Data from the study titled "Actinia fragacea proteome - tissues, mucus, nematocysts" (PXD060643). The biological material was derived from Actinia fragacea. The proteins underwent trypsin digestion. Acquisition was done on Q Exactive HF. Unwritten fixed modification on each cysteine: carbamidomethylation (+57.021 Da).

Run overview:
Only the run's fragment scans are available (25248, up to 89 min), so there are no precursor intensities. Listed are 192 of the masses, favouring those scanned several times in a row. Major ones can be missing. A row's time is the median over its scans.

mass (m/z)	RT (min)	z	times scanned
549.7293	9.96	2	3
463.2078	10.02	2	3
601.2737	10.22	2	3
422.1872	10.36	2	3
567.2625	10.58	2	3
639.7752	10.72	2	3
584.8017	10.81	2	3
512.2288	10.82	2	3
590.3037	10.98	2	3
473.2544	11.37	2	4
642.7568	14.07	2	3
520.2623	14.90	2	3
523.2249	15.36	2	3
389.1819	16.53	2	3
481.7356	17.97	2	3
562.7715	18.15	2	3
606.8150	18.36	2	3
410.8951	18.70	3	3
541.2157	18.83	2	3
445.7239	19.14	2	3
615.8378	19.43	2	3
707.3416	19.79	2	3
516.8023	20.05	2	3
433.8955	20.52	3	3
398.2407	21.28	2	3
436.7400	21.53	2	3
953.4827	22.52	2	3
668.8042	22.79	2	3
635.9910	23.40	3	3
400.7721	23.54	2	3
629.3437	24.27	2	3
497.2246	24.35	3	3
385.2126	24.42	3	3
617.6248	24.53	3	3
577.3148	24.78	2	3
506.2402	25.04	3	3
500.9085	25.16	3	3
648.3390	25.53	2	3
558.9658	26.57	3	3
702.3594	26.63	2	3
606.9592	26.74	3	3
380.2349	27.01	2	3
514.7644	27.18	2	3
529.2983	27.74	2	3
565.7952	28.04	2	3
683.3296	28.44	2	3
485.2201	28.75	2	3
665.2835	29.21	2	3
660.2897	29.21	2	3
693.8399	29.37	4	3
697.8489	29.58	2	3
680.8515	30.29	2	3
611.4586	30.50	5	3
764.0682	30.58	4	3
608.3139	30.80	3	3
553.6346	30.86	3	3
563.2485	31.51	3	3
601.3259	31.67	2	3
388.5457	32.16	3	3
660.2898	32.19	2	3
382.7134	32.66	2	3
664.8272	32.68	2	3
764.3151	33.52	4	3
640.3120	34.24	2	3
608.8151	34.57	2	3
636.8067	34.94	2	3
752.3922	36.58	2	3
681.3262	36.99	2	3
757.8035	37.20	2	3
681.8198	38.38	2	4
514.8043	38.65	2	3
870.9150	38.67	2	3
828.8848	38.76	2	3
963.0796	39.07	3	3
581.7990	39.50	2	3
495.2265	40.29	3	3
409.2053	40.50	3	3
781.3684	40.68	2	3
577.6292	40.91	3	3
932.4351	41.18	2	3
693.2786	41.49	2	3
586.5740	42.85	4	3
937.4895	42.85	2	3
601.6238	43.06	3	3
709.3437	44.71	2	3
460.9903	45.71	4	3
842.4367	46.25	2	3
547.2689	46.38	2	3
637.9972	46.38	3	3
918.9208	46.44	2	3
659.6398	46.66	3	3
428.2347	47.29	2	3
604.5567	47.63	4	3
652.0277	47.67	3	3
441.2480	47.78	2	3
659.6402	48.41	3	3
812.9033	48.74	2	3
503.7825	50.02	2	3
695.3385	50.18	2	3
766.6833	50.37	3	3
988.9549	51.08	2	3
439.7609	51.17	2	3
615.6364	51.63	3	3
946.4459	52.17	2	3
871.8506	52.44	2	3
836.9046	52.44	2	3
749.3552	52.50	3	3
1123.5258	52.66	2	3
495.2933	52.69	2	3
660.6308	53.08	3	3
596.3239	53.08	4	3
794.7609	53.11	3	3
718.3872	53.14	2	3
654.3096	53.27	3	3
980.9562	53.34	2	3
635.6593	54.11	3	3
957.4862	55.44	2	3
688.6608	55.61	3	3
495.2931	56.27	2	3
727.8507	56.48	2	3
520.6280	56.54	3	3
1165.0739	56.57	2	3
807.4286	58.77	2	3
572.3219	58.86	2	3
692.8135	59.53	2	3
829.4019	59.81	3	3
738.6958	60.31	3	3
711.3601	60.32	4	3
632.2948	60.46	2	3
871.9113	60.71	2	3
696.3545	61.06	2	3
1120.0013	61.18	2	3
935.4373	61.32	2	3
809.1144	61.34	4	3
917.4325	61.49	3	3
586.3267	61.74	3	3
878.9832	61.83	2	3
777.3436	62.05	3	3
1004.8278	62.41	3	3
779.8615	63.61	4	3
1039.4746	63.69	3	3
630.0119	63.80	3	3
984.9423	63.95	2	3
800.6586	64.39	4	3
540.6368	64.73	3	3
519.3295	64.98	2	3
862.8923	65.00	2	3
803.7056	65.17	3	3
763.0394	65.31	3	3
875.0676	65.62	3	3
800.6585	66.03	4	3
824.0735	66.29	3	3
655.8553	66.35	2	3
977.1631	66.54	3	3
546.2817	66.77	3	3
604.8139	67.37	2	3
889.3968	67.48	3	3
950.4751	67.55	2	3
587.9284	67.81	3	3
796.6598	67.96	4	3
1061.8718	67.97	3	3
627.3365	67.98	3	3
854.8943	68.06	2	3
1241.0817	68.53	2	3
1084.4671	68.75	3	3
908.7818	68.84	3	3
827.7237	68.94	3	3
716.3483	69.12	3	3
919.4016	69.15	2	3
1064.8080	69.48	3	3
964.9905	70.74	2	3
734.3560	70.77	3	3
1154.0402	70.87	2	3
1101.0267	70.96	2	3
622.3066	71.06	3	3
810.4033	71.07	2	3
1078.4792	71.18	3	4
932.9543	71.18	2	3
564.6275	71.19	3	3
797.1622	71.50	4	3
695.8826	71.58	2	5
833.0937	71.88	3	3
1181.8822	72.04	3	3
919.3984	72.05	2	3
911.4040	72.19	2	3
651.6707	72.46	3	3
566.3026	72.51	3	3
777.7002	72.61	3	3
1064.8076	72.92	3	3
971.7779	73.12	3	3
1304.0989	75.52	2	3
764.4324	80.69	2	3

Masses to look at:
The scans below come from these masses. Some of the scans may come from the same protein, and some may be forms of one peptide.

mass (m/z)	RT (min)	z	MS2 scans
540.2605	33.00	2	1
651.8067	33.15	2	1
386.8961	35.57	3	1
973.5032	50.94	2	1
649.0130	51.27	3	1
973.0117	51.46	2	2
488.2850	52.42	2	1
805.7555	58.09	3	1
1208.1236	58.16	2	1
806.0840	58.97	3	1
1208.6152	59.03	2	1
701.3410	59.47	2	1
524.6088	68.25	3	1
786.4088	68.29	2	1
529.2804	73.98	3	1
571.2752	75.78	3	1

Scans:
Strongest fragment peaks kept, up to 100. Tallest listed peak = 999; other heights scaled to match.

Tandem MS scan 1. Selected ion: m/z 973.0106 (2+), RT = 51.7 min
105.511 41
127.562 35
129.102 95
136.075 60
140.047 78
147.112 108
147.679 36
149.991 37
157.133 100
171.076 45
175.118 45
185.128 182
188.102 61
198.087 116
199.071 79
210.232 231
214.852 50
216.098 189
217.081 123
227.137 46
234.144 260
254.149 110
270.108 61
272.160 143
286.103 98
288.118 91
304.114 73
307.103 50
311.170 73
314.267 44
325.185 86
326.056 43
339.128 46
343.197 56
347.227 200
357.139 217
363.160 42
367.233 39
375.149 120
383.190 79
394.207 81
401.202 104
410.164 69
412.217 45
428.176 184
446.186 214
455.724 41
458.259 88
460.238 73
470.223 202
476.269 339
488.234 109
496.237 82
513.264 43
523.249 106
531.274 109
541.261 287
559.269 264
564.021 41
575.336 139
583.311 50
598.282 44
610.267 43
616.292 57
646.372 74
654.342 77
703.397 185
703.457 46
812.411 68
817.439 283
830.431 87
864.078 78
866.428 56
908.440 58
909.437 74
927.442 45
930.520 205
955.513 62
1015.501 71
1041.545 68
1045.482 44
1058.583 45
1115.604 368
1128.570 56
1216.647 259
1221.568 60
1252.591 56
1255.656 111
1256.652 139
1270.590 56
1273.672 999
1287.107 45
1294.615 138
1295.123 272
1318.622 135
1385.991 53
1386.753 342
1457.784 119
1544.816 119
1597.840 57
Peak labels:
147.11,y1
234.14,y2
347.23,y3
476.27,y4
575.34,y5
646.37,y6
703.40,y7
817.44,y8
930.52,y9
1058.58,y10
1115.60,y11
1216.65,y12
1273.67,y13
1386.75,y14
1457.78,y15
1544.82,y16
185.13,b2
272.16,b3
401.20,b4
488.23,b5
559.27,b6
1015.50,b11
129.10,y1-H2O
458.26,y4-H2O
1041.55,y10-NH3
1255.66,y13-H2O
1256.65,y13-NH3
254.15,b3-H2O
383.19,b4-H2O
470.22,b5-H2O
541.26,b6-H2O
654.34,b7-H2O
812.41,b9-H2O
157.13,a2
460.24,a5
531.27,a6
198.09,int. GTG-H2O
199.07,int. SE-H2O
216.10,int. GTG
217.08,int. SE
270.11,int. ASE-H2O
286.10,int. SES-H2O
288.12,int. ASE
304.11,int. SES
343.20,int. ALGT
375.15,int. ASES
Assignment: IASESALGTGQLNGAVELSK (90%)
Source protein: a variant or close relative of Uncharacterized protein LOC116296688 (LOC116296688, A0A6P8HZ90, Actinia tenebrosa)

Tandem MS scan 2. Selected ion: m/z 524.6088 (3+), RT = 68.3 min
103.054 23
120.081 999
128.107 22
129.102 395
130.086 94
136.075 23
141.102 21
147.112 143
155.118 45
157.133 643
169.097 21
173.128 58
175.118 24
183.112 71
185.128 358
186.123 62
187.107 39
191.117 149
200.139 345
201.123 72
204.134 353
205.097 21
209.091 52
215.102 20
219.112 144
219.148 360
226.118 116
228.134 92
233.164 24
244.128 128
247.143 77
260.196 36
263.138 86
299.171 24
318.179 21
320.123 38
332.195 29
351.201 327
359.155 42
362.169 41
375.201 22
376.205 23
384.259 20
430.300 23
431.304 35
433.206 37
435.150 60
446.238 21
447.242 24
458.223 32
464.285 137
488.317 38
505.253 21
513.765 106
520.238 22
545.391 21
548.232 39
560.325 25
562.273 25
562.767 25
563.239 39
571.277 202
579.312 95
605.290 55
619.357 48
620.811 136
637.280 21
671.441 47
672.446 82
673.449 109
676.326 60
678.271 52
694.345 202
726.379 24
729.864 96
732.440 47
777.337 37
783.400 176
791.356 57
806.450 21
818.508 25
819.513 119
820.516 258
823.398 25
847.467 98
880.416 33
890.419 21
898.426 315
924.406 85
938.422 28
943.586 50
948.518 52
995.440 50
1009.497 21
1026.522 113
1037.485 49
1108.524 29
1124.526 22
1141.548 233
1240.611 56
Peak labels:
147.11,y1
204.13,y2
351.20,y3
464.29,y4
579.31,y5
726.38,y6
783.40,y7
898.43,y8
1026.52,y9
513.77,y9^2+
1141.55,y10
571.28,y10^2+
1240.61,y11
620.81,y11^2+
694.35,y12^2+
729.86,y13^2+
185.13,b2
332.20,b3
1108.52,b10
129.10,y1-H2O
130.09,y1-NH3
186.12,y2-H2O
187.11,y2-NH3
880.42,y8-H2O
1009.50,y9-NH3
505.25,y9-NH3^2+
1124.53,y10-NH3
562.27,y10-H2O^2+
562.77,y10-NH3^2+
676.33,b12-NH3^2+
157.13,a2
191.12,int. AF-CO
205.10,int. GF
215.10,int. VD
219.11,int. AF
219.15,int. FV-CO
244.13,int. DK
247.14,int. FV
318.18,int. AFV
320.12,int. DGF
359.16,int. DKD
362.17,int. FVD
433.21,int. AFVD
435.15,int. DGFD
458.22,int. VDKD
120.08,imm F
Assignment: LAFVDKDGFDIFGK (99%)
Source protein: Uncharacterized protein LOC116296688 (LOC116296688, A0A6P8HZ90, Actinia tenebrosa)
Likely interfering peptide: NLFGAIGIIK, 2+, precursor 523.32. Ions: b2 228.13, y2 260.20, b3 375.20, y4 430.30, y7 671.44, y8 818.51

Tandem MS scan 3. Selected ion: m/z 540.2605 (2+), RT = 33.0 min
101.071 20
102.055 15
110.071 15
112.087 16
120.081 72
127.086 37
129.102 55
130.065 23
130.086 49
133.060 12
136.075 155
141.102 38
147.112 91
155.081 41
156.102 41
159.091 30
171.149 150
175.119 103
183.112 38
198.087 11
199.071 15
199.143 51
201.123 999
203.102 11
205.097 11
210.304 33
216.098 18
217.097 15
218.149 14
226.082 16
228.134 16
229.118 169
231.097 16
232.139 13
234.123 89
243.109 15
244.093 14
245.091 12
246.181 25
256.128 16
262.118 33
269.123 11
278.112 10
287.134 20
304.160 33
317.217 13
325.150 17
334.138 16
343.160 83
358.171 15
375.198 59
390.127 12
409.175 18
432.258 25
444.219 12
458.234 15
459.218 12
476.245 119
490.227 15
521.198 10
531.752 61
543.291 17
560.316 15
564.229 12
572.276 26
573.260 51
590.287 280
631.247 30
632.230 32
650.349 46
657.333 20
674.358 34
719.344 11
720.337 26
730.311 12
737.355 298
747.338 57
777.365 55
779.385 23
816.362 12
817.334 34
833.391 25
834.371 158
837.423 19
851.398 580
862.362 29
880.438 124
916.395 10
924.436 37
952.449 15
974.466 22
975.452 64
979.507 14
Peak labels:
175.12,y1
304.16,y2
375.20,y3
476.25,y4
590.29,y5
737.36,y6
851.40,y7
229.12,b2
343.16,b3
490.23,b4
287.13,y2-NH3
358.17,y3-NH3
458.23,y4-H2O
459.22,y4-NH3
572.28,y5-H2O
573.26,y5-NH3
719.34,y6-H2O
833.39,y7-H2O
834.37,y7-NH3
325.15,b3-H2O
201.12,a2
198.09,int. NT-H2O
216.10,int. NT
228.13,int. IN
234.12,int. NF-CO
262.12,int. NF
102.06,imm E
112.09,imm R-NH3
120.08,imm F
Assignment: DINFNTAER (99%)
Source protein: Uncharacterized protein LOC116296688 (LOC116296688, A0A6P8HZ90, Actinia tenebrosa)

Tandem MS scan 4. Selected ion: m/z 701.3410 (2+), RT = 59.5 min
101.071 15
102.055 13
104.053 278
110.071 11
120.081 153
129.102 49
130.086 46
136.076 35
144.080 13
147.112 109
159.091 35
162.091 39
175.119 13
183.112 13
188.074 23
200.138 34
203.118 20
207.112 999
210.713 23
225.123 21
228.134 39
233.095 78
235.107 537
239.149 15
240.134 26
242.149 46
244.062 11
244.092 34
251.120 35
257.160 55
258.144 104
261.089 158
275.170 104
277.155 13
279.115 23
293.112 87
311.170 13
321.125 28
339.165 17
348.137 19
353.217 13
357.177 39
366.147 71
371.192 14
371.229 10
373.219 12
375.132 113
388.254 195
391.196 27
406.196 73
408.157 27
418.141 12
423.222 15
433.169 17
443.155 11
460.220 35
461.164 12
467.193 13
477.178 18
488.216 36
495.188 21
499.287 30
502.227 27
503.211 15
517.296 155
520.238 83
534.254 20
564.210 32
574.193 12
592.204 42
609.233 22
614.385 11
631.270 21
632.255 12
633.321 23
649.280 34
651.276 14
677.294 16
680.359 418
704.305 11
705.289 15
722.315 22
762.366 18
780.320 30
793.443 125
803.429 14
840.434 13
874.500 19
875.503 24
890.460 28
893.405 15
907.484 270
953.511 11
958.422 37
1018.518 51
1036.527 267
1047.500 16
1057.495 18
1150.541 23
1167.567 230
Peak labels:
147.11,y1
275.17,y2
388.25,y3
517.30,y4
680.36,y5
793.44,y6
907.48,y7
1036.53,y8
1167.57,y9
235.11,b2
366.15,b3
495.19,b4
609.23,b5
722.32,b6
129.10,y1-H2O
130.09,y1-NH3
257.16,y2-H2O
258.14,y2-NH3
371.23,y3-NH3
499.29,y4-H2O
890.46,y7-NH3
1018.52,y8-H2O
1150.54,y9-NH3
348.14,b3-H2O
477.18,b4-H2O
592.20,b5-NH3
704.31,b6-H2O
705.29,b6-NH3
207.11,a2
467.19,a4
200.14,int. NI-CO
228.13,int. NI
233.10,int. ME-CO
242.15,int. LQ
244.09,int. EN
251.12,int. FM-CO
261.09,int. ME
277.16,int. IY
279.12,int. FM
293.11,int. YE
339.17,int. ENI-H2O
357.18,int. ENI
371.19,int. ELQ
375.13,int. MEN
391.20,int. NIY
406.20,int. IYE
408.16,int. FME
488.22,int. MENI
520.24,int. ENIY
534.25,int. YELQ
101.07,imm Q
102.06,imm E
104.05,imm M
120.08,imm F
136.08,imm Y
Assignment: SFMENIYELQK (99%)
Source protein: a variant or close relative of Uncharacterized protein LOC116296688 (LOC116296688, A0A6P8HZ90, Actinia tenebrosa)

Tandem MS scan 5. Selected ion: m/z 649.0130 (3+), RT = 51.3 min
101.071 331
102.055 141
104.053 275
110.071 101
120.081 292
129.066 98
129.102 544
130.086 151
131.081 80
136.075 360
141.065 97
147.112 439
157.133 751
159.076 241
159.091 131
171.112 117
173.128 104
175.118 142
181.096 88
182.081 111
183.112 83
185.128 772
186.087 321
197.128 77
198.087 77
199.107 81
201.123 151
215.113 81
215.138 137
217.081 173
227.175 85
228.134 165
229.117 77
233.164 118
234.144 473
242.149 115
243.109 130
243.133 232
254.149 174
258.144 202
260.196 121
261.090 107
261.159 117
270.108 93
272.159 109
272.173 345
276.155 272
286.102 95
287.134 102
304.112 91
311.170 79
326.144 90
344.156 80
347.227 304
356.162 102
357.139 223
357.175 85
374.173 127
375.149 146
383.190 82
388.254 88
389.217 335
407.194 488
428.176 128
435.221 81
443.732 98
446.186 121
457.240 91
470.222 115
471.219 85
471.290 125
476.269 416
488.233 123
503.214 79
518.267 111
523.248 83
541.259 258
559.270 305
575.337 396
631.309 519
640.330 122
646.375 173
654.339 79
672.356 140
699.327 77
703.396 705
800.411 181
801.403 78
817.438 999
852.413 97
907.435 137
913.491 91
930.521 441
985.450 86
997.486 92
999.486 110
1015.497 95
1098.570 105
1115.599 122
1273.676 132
Same neutral mass as scan 1, at another charge and at about the same time. Shared peaks include scan 1's y4, y5, y6, y7, y8, y9, y11 and y13.
Peak labels:
147.11,y1
234.14,y2
347.23,y3
476.27,y4
575.34,y5
646.38,y6
703.40,y7
817.44,y8
930.52,y9
1115.60,y11
1273.68,y13
185.13,b2
272.16,b3
488.23,b5
559.27,b6
672.36,b7
1015.50,b11
129.10,y1-H2O
130.09,y1-NH3
800.41,y8-NH3
913.49,y9-NH3
1098.57,y11-NH3
254.15,b3-H2O
383.19,b4-H2O
470.22,b5-H2O
541.26,b6-H2O
654.34,b7-H2O
997.49,b11-H2O
157.13,a2
129.07,int. GA
131.08,int. AS-CO
141.07,int. AS-H2O
159.08,int. AS
171.11,int. LG
173.13,int. LS-CO
183.11,int. LS-H2O
186.09,int. GQ
201.12,int. LS
215.14,int. EL-CO
217.08,int. SE
228.13,int. LN
229.12,int. VE
242.15,int. QL
243.11,int. NGA
243.13,int. EL
286.10,int. SES-H2O
287.13,int. TGQ
304.11,int. SES
344.16,int. GTGQ
357.18,int. GAVE
375.15,int. ASES
101.07,imm Q
102.06,imm E
Assignment: IASESALGTGQLNGAVELSK (99%)
Source protein: a variant or close relative of Uncharacterized protein LOC116296688 (LOC116296688, A0A6P8HZ90, Actinia tenebrosa)

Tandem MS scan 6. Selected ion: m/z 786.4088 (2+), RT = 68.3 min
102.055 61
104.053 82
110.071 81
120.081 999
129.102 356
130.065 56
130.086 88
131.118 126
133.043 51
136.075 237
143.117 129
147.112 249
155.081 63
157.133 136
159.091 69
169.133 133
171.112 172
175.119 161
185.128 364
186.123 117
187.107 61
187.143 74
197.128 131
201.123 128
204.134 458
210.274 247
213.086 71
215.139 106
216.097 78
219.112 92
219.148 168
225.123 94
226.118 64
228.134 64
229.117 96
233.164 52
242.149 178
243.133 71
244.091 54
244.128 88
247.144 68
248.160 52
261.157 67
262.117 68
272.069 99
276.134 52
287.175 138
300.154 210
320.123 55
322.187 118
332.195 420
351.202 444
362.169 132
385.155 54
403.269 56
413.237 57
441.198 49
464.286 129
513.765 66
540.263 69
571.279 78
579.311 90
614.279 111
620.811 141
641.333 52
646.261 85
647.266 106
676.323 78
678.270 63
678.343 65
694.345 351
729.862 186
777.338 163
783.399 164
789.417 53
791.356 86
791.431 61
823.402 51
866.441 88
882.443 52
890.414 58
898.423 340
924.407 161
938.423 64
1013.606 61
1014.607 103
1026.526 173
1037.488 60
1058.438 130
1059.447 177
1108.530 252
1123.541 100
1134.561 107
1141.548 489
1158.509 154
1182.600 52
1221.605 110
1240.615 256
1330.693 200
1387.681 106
The same neutral mass as scan 2, at another charge and at about the same time. Recurring here: that scan's y9, y9^2+, y10, y10^2+, y11, y11^2+, y12^2+ and y13^2+.
Peak labels:
147.11,y1
204.13,y2
351.20,y3
464.29,y4
579.31,y5
783.40,y7
898.42,y8
1026.53,y9
513.77,y9^2+
1141.55,y10
571.28,y10^2+
1240.62,y11
620.81,y11^2+
1387.68,y12
694.35,y12^2+
729.86,y13^2+
185.13,b2
332.20,b3
789.42,b7
1108.53,b10
1221.61,b11
129.10,y1-H2O
130.09,y1-NH3
186.12,y2-H2O
187.11,y2-NH3
1123.54,y10-H2O
676.32,b12-NH3^2+
157.13,a2
201.12,int. DI-CO
219.11,int. AF
219.15,int. FV-CO
229.12,int. DI
233.16,int. IF-CO
244.13,int. DK
247.14,int. FV
261.16,int. IF
320.12,int. DGF
362.17,int. FVD
120.08,imm F
Assignment: LAFVDKDGFDIFGK (99%)
Source protein: Uncharacterized protein LOC116296688 (LOC116296688, A0A6P8HZ90, Actinia tenebrosa)

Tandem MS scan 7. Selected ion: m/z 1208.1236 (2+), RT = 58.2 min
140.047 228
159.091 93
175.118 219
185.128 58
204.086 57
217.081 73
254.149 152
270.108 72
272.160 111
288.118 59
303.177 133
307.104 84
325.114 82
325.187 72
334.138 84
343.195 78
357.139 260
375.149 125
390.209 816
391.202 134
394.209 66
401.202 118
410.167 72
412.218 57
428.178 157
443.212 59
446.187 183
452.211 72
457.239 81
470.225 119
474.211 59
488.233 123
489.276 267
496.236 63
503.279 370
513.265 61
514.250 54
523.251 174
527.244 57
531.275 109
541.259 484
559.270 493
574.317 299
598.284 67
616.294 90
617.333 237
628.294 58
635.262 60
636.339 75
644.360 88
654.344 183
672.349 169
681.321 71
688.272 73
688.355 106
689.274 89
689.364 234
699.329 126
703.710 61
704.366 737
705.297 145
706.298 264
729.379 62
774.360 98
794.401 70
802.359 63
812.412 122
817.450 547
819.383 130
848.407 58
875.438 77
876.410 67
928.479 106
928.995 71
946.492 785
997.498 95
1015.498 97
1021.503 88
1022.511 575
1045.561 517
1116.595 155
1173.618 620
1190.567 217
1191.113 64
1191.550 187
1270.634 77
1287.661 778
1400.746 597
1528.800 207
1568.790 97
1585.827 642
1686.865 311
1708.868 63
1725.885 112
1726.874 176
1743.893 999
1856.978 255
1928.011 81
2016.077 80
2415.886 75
Peak labels:
175.12,y1
303.18,y2
390.21,y3
489.28,y4
617.33,y5
704.37,y6
817.45,y7
946.49,y8
1045.56,y9
1116.60,y10
1173.62,y11
1287.66,y12
1400.75,y13
1528.80,y14
1585.83,y15
1686.87,y16
1743.89,y17
1856.98,y18
929.00,y18^2+
1928.01,y19
185.13,b2
272.16,b3
401.20,b4
488.23,b5
559.27,b6
672.35,b7
729.38,b8
1015.50,b11
928.48,y8-H2O
1270.63,y12-NH3
1568.79,y15-NH3
1725.89,y17-H2O
1726.87,y17-NH3
254.15,b3-H2O
470.23,b5-H2O
541.26,b6-H2O
654.34,b7-H2O
812.41,b9-H2O
997.50,b11-H2O
531.28,a6
644.36,a7
217.08,int. SE
270.11,int. ASE-H2O
288.12,int. ASE
343.20,int. ALGT
375.15,int. ASES
Assignment: IASESALGTGQLNGAVELSQVSQR (99%)
Source protein: a variant or close relative of Uncharacterized protein LOC116296688 (LOC116296688, A0A6P8HZ90, Actinia tenebrosa)

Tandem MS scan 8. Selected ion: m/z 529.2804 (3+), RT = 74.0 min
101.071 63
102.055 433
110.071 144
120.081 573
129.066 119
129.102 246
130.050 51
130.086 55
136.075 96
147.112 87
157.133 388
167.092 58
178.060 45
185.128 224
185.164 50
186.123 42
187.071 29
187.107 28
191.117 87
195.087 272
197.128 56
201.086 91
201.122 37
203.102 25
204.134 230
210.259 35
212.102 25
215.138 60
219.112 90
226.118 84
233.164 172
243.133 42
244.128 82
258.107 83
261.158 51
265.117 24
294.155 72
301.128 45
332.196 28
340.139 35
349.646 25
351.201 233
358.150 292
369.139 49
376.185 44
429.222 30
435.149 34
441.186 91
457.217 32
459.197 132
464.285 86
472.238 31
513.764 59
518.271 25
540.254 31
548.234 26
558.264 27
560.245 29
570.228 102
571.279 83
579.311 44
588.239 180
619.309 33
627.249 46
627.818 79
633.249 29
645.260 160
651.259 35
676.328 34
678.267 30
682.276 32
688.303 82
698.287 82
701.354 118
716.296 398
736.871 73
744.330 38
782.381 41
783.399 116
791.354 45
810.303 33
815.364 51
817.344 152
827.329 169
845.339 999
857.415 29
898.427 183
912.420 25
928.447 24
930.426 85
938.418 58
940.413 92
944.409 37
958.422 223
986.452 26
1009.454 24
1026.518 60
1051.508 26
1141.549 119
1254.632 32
Peak labels:
147.11,y1
204.13,y2
351.20,y3
464.29,y4
579.31,y5
783.40,y7
898.43,y8
1026.52,y9
513.76,y9^2+
1141.55,y10
571.28,y10^2+
1254.63,y11
627.82,y11^2+
701.35,y12^2+
736.87,y13^2+
185.13,b2
332.20,b3
129.10,y1-H2O
130.09,y1-NH3
186.12,y2-H2O
187.11,y2-NH3
619.31,y11-NH3^2+
157.13,a2
376.19,int. FLD
435.15,int. DGFD
472.24,int. LDKD
120.08,imm F
Assignment: LAFLDKDGFDIFGK (99%)
Source protein: a variant or close relative of Uncharacterized protein LOC116296688 (LOC116296688, A0A6P8HZ90, Actinia tenebrosa)

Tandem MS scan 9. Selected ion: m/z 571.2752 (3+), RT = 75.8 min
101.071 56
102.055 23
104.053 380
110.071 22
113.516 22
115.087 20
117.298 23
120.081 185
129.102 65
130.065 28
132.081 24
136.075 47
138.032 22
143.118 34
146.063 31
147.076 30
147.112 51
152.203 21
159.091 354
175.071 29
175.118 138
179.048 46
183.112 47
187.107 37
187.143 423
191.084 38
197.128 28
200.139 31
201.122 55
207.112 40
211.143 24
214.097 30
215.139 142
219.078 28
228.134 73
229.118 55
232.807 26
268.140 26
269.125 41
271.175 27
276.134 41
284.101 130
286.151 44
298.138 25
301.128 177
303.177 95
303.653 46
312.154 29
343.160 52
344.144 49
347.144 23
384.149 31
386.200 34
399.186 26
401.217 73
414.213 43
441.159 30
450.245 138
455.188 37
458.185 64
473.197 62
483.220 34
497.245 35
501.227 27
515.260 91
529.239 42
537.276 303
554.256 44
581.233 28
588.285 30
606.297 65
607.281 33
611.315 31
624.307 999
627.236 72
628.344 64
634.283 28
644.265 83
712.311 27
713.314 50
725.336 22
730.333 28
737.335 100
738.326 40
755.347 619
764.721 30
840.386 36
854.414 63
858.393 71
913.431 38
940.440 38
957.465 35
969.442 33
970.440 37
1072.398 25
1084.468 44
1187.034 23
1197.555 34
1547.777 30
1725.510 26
Peak labels:
175.12,y1
303.18,y2
450.25,y3
537.28,y4
624.31,y5
755.35,y6
854.41,y7
969.44,y8
1084.47,y9
1197.56,y10
215.14,b2
401.22,b3
515.26,b4
628.34,b5
858.39,b7
957.47,b8
286.15,y2-NH3
606.30,y5-H2O
607.28,y5-NH3
303.65,y5-H2O^2+
737.34,y6-H2O
738.33,y6-NH3
197.13,b2-H2O
497.25,b4-H2O
611.32,b5-NH3
840.39,b7-H2O
940.44,b8-NH3
187.14,a2
147.08,int. SS-CO
175.07,int. SS
191.08,int. MS-CO
200.14,int. NL-CO
201.12,int. LD-CO
219.08,int. MS
228.13,int. NL
229.12,int. LD
276.13,int. FQ
301.13,int. WN
343.16,int. NLD
344.14,int. LDD
414.21,int. LWN
458.19,int. NLDD
529.24,int. WNLD
101.07,imm Q
104.05,imm M
120.08,imm F
159.09,imm W
970.44,y8 M+1
Assignment: TLWNLDDVMSSFQR (99%)
Source protein: a variant or close relative of Uncharacterized protein LOC116296688 (LOC116296688, A0A6P8HZ90, Actinia tenebrosa)

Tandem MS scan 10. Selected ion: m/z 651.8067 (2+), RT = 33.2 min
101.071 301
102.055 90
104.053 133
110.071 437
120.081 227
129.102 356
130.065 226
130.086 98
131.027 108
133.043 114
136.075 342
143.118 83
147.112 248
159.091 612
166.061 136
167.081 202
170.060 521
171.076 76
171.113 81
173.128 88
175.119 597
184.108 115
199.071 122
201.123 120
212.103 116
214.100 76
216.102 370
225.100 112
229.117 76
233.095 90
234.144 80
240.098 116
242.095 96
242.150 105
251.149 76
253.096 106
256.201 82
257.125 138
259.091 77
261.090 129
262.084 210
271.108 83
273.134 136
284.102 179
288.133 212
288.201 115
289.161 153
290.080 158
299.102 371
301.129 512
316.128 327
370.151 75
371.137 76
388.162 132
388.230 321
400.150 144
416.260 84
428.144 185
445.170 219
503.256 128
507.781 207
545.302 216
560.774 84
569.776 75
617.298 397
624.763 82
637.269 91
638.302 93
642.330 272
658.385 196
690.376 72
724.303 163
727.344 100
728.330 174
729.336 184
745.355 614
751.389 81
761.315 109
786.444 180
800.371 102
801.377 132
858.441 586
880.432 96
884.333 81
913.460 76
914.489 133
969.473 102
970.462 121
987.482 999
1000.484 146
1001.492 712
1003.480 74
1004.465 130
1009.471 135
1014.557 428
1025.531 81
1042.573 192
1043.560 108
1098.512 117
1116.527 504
Peak labels:
175.12,y1
289.16,y2
388.23,y3
503.26,y4
617.30,y5
745.36,y6
858.44,y7
987.48,y8
1116.53,y9
316.13,b2
445.17,b3
727.34,y6-H2O
728.33,y6-NH3
969.47,y8-H2O
970.46,y8-NH3
1098.51,y9-H2O
288.13,a2
101.07,imm Q
102.06,imm E
159.09,imm W
Assignment: WEELQNDVNR (99%)
Source protein: Uncharacterized protein LOC116296688 (LOC116296688, A0A6P8HZ90, Actinia tenebrosa)
Likely interfering peptide: MYEELYYHR, 2+, precursor 652.29. Ions: y4 638.30, y5 751.39, y6 880.43, y7 1009.47

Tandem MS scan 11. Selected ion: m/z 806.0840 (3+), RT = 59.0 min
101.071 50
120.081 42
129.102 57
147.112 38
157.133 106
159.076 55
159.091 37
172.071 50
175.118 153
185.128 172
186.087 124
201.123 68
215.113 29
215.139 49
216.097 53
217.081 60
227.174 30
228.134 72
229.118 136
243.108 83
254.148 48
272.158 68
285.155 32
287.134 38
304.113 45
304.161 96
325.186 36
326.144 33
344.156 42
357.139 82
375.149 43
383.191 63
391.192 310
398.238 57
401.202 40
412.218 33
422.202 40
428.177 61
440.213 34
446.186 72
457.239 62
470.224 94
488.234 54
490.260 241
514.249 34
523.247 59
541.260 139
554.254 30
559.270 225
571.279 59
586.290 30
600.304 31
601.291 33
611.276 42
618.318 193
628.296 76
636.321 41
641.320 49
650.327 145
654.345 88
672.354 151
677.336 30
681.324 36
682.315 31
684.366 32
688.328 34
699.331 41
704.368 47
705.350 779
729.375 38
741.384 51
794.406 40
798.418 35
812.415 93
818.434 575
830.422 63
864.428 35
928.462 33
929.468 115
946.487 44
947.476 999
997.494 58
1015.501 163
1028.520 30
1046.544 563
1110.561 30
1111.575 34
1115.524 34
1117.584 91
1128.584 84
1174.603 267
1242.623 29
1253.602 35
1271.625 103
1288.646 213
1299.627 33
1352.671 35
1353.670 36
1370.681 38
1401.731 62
Compared with scan 7, this peptide measures about 1.00 Da heavier. The peaks in common include scan 7's b3, b4, b5, b6, b7, b8, b11 and y1. Shifted by that mass: scan 7's y5 to 618.32, y6 to 705.35, y7 to 818.43, y8 to 947.48, y9 to 1046.54.
Peak labels:
175.12,y1
304.16,y2
391.19,y3
490.26,y4
618.32,y5
705.35,y6
818.43,y7
947.48,y8
1046.54,y9
1117.58,y10
1174.60,y11
1288.65,y12
1401.73,y13
185.13,b2
272.16,b3
401.20,b4
488.23,b5
559.27,b6
672.35,b7
729.38,b8
830.42,b9
1015.50,b11
1128.58,b12
1242.62,b13
1370.68,b15
287.13,y2-NH3
600.30,y5-H2O
601.29,y5-NH3
688.33,y6-NH3
929.47,y8-H2O
1271.63,y12-NH3
864.43,y17-NH3^2+
254.15,b3-H2O
383.19,b4-H2O
470.22,b5-H2O
541.26,b6-H2O
654.35,b7-H2O
812.42,b9-H2O
997.49,b11-H2O
1352.67,b15-H2O
1353.67,b15-NH3
157.13,a2
159.08,int. AS
172.07,int. NG
186.09,int. GQ
201.12,int. LS
216.10,int. SQ
217.08,int. SE
228.13,int. LN
229.12,int. VE
243.11,int. NGA
285.16,int. LNG
304.11,int. SES
344.16,int. GTGQ
375.15,int. ASES
101.07,imm Q
Assignment: IASESALGTGQLNGAVELSQVSQ(deam)R (99%)
Source protein: a variant or close relative of Uncharacterized protein LOC116296688 (LOC116296688, A0A6P8HZ90, Actinia tenebrosa)

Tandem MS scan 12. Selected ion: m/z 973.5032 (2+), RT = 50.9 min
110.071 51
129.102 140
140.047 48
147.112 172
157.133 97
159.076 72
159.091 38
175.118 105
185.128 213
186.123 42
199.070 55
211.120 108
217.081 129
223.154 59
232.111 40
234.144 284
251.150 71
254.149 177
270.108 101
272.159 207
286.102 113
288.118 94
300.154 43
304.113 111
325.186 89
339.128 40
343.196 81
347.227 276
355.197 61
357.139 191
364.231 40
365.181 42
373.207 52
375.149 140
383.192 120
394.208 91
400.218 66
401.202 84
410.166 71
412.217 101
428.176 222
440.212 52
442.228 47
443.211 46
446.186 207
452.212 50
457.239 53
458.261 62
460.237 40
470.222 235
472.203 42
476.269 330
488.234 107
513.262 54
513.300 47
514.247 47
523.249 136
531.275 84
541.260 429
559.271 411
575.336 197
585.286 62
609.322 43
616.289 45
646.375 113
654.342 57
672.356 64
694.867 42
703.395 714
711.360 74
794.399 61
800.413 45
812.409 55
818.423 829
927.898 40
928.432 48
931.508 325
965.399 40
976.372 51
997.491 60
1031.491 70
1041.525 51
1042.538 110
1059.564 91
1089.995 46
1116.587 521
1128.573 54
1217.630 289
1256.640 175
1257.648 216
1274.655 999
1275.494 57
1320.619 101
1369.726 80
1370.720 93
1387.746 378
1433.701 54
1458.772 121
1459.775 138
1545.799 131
Compared with scan 5, this peptide measures about 0.97 Da heavier. Shared peaks include scan 5's b7, y1, y2, y3, y4, y5, y6 and y7. Shifted by that mass: that scan's y8 to 818.42, y9 to 931.51, y11 to 1116.59, y13 to 1274.66.
Peak labels:
147.11,y1
234.14,y2
347.23,y3
476.27,y4
575.34,y5
646.38,y6
703.40,y7
818.42,y8
931.51,y9
1059.56,y10
1116.59,y11
1217.63,y12
609.32,y12^2+
1274.66,y13
1387.75,y14
1458.77,y15
1545.80,y16
185.13,b2
272.16,b3
401.20,b4
488.23,b5
559.27,b6
672.36,b7
129.10,y1-H2O
458.26,y4-H2O
800.41,y8-H2O
1042.54,y10-NH3
1256.64,y13-H2O
1369.73,y14-H2O
1370.72,y14-NH3
254.15,b3-H2O
383.19,b4-H2O
470.22,b5-H2O
541.26,b6-H2O
654.34,b7-H2O
711.36,b8-H2O
812.41,b9-H2O
997.49,b11-H2O
157.13,a2
373.21,a4
460.24,a5
531.28,a6
159.08,int. AS
199.07,int. SE-H2O
217.08,int. SE
270.11,int. ASE-H2O
286.10,int. SES-H2O
288.12,int. ASE
300.15,int. AVE
304.11,int. SES
343.20,int. ALGT
375.15,int. ASES
400.22,int. TGQL
1257.65,y13-H2O M+1
1459.78,y15 M+1
Assignment: IASESALGTGQLN(deam)GAVELSK (99%)
Source protein: a variant or close relative of Uncharacterized protein LOC116296688 (LOC116296688, A0A6P8HZ90, Actinia tenebrosa)

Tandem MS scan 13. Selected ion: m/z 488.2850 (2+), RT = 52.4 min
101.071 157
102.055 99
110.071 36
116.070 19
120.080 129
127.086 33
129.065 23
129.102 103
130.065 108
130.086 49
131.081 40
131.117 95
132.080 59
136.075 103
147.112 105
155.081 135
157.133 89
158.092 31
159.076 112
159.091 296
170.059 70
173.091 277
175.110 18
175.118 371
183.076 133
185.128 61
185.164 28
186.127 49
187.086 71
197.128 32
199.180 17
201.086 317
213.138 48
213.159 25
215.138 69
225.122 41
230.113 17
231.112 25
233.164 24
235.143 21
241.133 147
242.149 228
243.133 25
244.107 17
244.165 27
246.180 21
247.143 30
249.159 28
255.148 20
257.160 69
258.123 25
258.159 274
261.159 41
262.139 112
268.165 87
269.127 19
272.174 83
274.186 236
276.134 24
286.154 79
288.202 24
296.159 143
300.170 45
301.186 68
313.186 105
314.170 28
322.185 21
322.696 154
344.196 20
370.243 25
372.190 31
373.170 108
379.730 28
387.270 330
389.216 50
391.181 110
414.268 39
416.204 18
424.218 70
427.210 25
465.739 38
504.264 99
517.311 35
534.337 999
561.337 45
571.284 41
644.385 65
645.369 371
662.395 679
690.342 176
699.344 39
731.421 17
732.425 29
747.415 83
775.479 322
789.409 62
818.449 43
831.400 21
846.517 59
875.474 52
Peak labels: no ion series assigned
Assignment: none found

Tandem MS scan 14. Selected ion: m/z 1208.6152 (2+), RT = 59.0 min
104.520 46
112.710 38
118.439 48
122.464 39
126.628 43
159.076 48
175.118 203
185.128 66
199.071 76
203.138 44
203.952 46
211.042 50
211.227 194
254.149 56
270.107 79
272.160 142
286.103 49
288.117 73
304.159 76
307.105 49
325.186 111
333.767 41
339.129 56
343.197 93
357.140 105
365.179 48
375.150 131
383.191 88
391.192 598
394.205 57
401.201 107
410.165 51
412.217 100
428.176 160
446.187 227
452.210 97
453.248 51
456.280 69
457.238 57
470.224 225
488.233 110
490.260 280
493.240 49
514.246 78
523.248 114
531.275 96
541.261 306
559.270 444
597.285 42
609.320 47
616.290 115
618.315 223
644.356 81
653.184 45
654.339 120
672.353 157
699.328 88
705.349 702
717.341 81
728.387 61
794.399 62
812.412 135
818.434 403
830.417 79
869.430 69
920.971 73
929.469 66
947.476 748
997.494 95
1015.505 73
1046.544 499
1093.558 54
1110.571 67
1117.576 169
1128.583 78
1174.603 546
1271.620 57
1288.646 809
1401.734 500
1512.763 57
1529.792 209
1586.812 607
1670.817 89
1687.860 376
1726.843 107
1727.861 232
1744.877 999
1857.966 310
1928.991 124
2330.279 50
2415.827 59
The same neutral mass as scan 11, in a different charge state and at about the same time. Recurring here: that scan's y6, y7, y8, y9, y10, y11, y12 and y13.
Peak labels:
175.12,y1
304.16,y2
391.19,y3
490.26,y4
618.32,y5
705.35,y6
818.43,y7
947.48,y8
1046.54,y9
1117.58,y10
1174.60,y11
1288.65,y12
1401.73,y13
1529.79,y14
1586.81,y15
1687.86,y16
1744.88,y17
1857.97,y18
1928.99,y19
185.13,b2
272.16,b3
401.20,b4
488.23,b5
559.27,b6
672.35,b7
830.42,b9
1015.51,b11
1128.58,b12
1271.62,y12-NH3
1512.76,y14-NH3
1670.82,y16-NH3
1727.86,y17-NH3
920.97,y18-NH3^2+
254.15,b3-H2O
383.19,b4-H2O
470.22,b5-H2O
541.26,b6-H2O
654.34,b7-H2O
812.41,b9-H2O
869.43,b10-H2O
997.49,b11-H2O
1110.57,b12-H2O
531.28,a6
644.36,a7
159.08,int. AS
270.11,int. ASE-H2O
288.12,int. ASE
343.20,int. ALGT
375.15,int. ASES
Assignment: IASESALGTGQLNGAVELSQVSQ(deam)R (99%)
Source protein: a variant or close relative of Uncharacterized protein LOC116296688 (LOC116296688, A0A6P8HZ90, Actinia tenebrosa)

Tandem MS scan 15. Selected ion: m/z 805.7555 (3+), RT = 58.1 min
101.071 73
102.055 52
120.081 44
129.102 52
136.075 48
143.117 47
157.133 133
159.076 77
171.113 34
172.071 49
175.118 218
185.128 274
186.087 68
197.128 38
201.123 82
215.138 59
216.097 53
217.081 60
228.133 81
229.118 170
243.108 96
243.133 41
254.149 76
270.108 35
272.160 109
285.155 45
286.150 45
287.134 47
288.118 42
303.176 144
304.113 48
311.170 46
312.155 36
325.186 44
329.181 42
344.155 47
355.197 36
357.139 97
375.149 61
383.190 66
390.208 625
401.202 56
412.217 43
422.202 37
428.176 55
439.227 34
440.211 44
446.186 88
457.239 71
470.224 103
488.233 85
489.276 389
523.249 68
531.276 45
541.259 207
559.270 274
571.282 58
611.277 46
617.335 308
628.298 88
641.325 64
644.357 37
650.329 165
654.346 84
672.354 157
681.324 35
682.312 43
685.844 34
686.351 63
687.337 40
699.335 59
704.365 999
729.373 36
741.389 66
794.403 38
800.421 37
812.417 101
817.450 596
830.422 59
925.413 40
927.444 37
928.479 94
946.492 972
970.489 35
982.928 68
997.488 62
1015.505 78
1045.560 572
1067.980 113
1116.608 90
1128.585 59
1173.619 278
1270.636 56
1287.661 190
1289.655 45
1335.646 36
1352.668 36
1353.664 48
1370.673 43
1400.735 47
The same neutral mass as scan 7, at another charge and at about the same time. Shared peaks include that scan's y5, y6, y7, y8, y9, y11, y12 and y13.
Peak labels:
175.12,y1
303.18,y2
390.21,y3
489.28,y4
617.34,y5
704.37,y6
817.45,y7
946.49,y8
1045.56,y9
1173.62,y11
1287.66,y12
1400.74,y13
185.13,b2
272.16,b3
401.20,b4
488.23,b5
559.27,b6
672.35,b7
729.37,b8
830.42,b9
1015.51,b11
1128.59,b12
286.15,y2-NH3
686.35,y6-H2O
687.34,y6-NH3
800.42,y7-NH3
928.48,y8-H2O
1270.64,y12-NH3
254.15,b3-H2O
383.19,b4-H2O
470.22,b5-H2O
541.26,b6-H2O
654.35,b7-H2O
812.42,b9-H2O
997.49,b11-H2O
1352.67,b15-H2O
1353.66,b15-NH3
157.13,a2
531.28,a6
644.36,a7
143.12,int. LG-CO
159.08,int. AS
171.11,int. LG
172.07,int. NG
186.09,int. GQ
201.12,int. LS
215.14,int. EL-CO
216.10,int. SQ
217.08,int. SE
228.13,int. LN
229.12,int. VE
243.11,int. NGA
243.13,int. EL
270.11,int. ASE-H2O
285.16,int. LNG
287.13,int. TGQ
288.12,int. ASE
304.11,int. SES
311.17,int. LSQ-H2O
329.18,int. LSQ
344.16,int. GTGQ
375.15,int. ASES
101.07,imm Q
102.06,imm E
Assignment: IASESALGTGQLNGAVELSQVSQR (99%)
Source protein: a variant or close relative of Uncharacterized protein LOC116296688 (LOC116296688, A0A6P8HZ90, Actinia tenebrosa)

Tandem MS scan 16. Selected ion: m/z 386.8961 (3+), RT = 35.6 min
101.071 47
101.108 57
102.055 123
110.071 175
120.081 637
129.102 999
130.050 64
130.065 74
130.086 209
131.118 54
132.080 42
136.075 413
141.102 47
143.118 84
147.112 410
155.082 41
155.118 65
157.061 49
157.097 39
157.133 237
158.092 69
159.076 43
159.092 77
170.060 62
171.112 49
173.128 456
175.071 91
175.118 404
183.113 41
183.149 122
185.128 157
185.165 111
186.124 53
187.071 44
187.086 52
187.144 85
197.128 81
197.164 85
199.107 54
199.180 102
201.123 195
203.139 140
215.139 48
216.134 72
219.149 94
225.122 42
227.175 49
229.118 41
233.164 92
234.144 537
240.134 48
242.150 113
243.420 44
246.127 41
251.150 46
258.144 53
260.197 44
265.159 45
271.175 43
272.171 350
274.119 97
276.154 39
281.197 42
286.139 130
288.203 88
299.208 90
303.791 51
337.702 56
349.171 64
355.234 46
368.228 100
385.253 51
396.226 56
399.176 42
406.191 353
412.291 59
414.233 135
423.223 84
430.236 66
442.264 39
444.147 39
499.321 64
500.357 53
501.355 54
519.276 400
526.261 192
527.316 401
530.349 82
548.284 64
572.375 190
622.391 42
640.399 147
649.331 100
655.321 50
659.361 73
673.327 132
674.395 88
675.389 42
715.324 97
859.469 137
Peak labels:
147.11,y1
234.14,y2
349.17,y3
406.19,y4
519.28,y5
299.21,b3
414.23,b4
527.32,b5
640.40,b6
129.10,y1-H2O
130.09,y1-NH3
216.13,y2-H2O
183.11,b2-NH3
281.20,b3-H2O
141.10,b3-H2O^2+
396.23,b4-H2O
199.11,b4-NH3^2+
622.39,b6-H2O
101.11,a1
499.32,a5
286.14,int. AVD
Assignment: KAVDLLLGDSK (99%)
Source protein: Uncharacterized protein LOC116296688 (LOC116296688, A0A6P8HZ90, Actinia tenebrosa)

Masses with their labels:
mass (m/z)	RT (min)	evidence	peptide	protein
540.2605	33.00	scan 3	DINFNTAER	Uncharacterized protein LOC116296688 (A0A6P8HZ90)
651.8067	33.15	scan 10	WEELQNDVNR	Uncharacterized protein LOC116296688 (A0A6P8HZ90)
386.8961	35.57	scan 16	KAVDLLLGDSK	Uncharacterized protein LOC116296688 (A0A6P8HZ90)
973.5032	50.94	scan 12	IASESALGTGQLN(deam)GAVELSK	a variant or close relative of Uncharacterized protein LOC116296688 (A0A6P8HZ90)
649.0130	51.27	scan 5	IASESALGTGQLNGAVELSK	a variant or close relative of Uncharacterized protein LOC116296688 (A0A6P8HZ90)
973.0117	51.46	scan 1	IASESALGTGQLNGAVELSK	a variant or close relative of Uncharacterized protein LOC116296688 (A0A6P8HZ90)
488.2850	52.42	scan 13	not assigned	-
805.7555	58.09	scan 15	IASESALGTGQLNGAVELSQVSQR	a variant or close relative of Uncharacterized protein LOC116296688 (A0A6P8HZ90)
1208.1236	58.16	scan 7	IASESALGTGQLNGAVELSQVSQR	a variant or close relative of Uncharacterized protein LOC116296688 (A0A6P8HZ90)
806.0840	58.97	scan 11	IASESALGTGQLNGAVELSQVSQ(deam)R	a variant or close relative of Uncharacterized protein LOC116296688 (A0A6P8HZ90)
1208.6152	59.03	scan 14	IASESALGTGQLNGAVELSQVSQ(deam)R	a variant or close relative of Uncharacterized protein LOC116296688 (A0A6P8HZ90)
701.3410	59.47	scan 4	SFMENIYELQK	a variant or close relative of Uncharacterized protein LOC116296688 (A0A6P8HZ90)
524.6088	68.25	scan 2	LAFVDKDGFDIFGK	Uncharacterized protein LOC116296688 (A0A6P8HZ90)
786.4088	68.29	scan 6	LAFVDKDGFDIFGK	Uncharacterized protein LOC116296688 (A0A6P8HZ90)
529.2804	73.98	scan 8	LAFLDKDGFDIFGK	a variant or close relative of Uncharacterized protein LOC116296688 (A0A6P8HZ90)
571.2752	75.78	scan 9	TLWNLDDVMSSFQR	a variant or close relative of Uncharacterized protein LOC116296688 (A0A6P8HZ90)

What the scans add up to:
- Scans 1, 2, 3, 4, 5, 6, 7, 8, 9, 10, 11, 12, 14, 15 and 16: 9 peptides of Uncharacterized protein LOC116296688 (LOC116296688, A0A6P8HZ90, Actinia tenebrosa) or of its close relatives.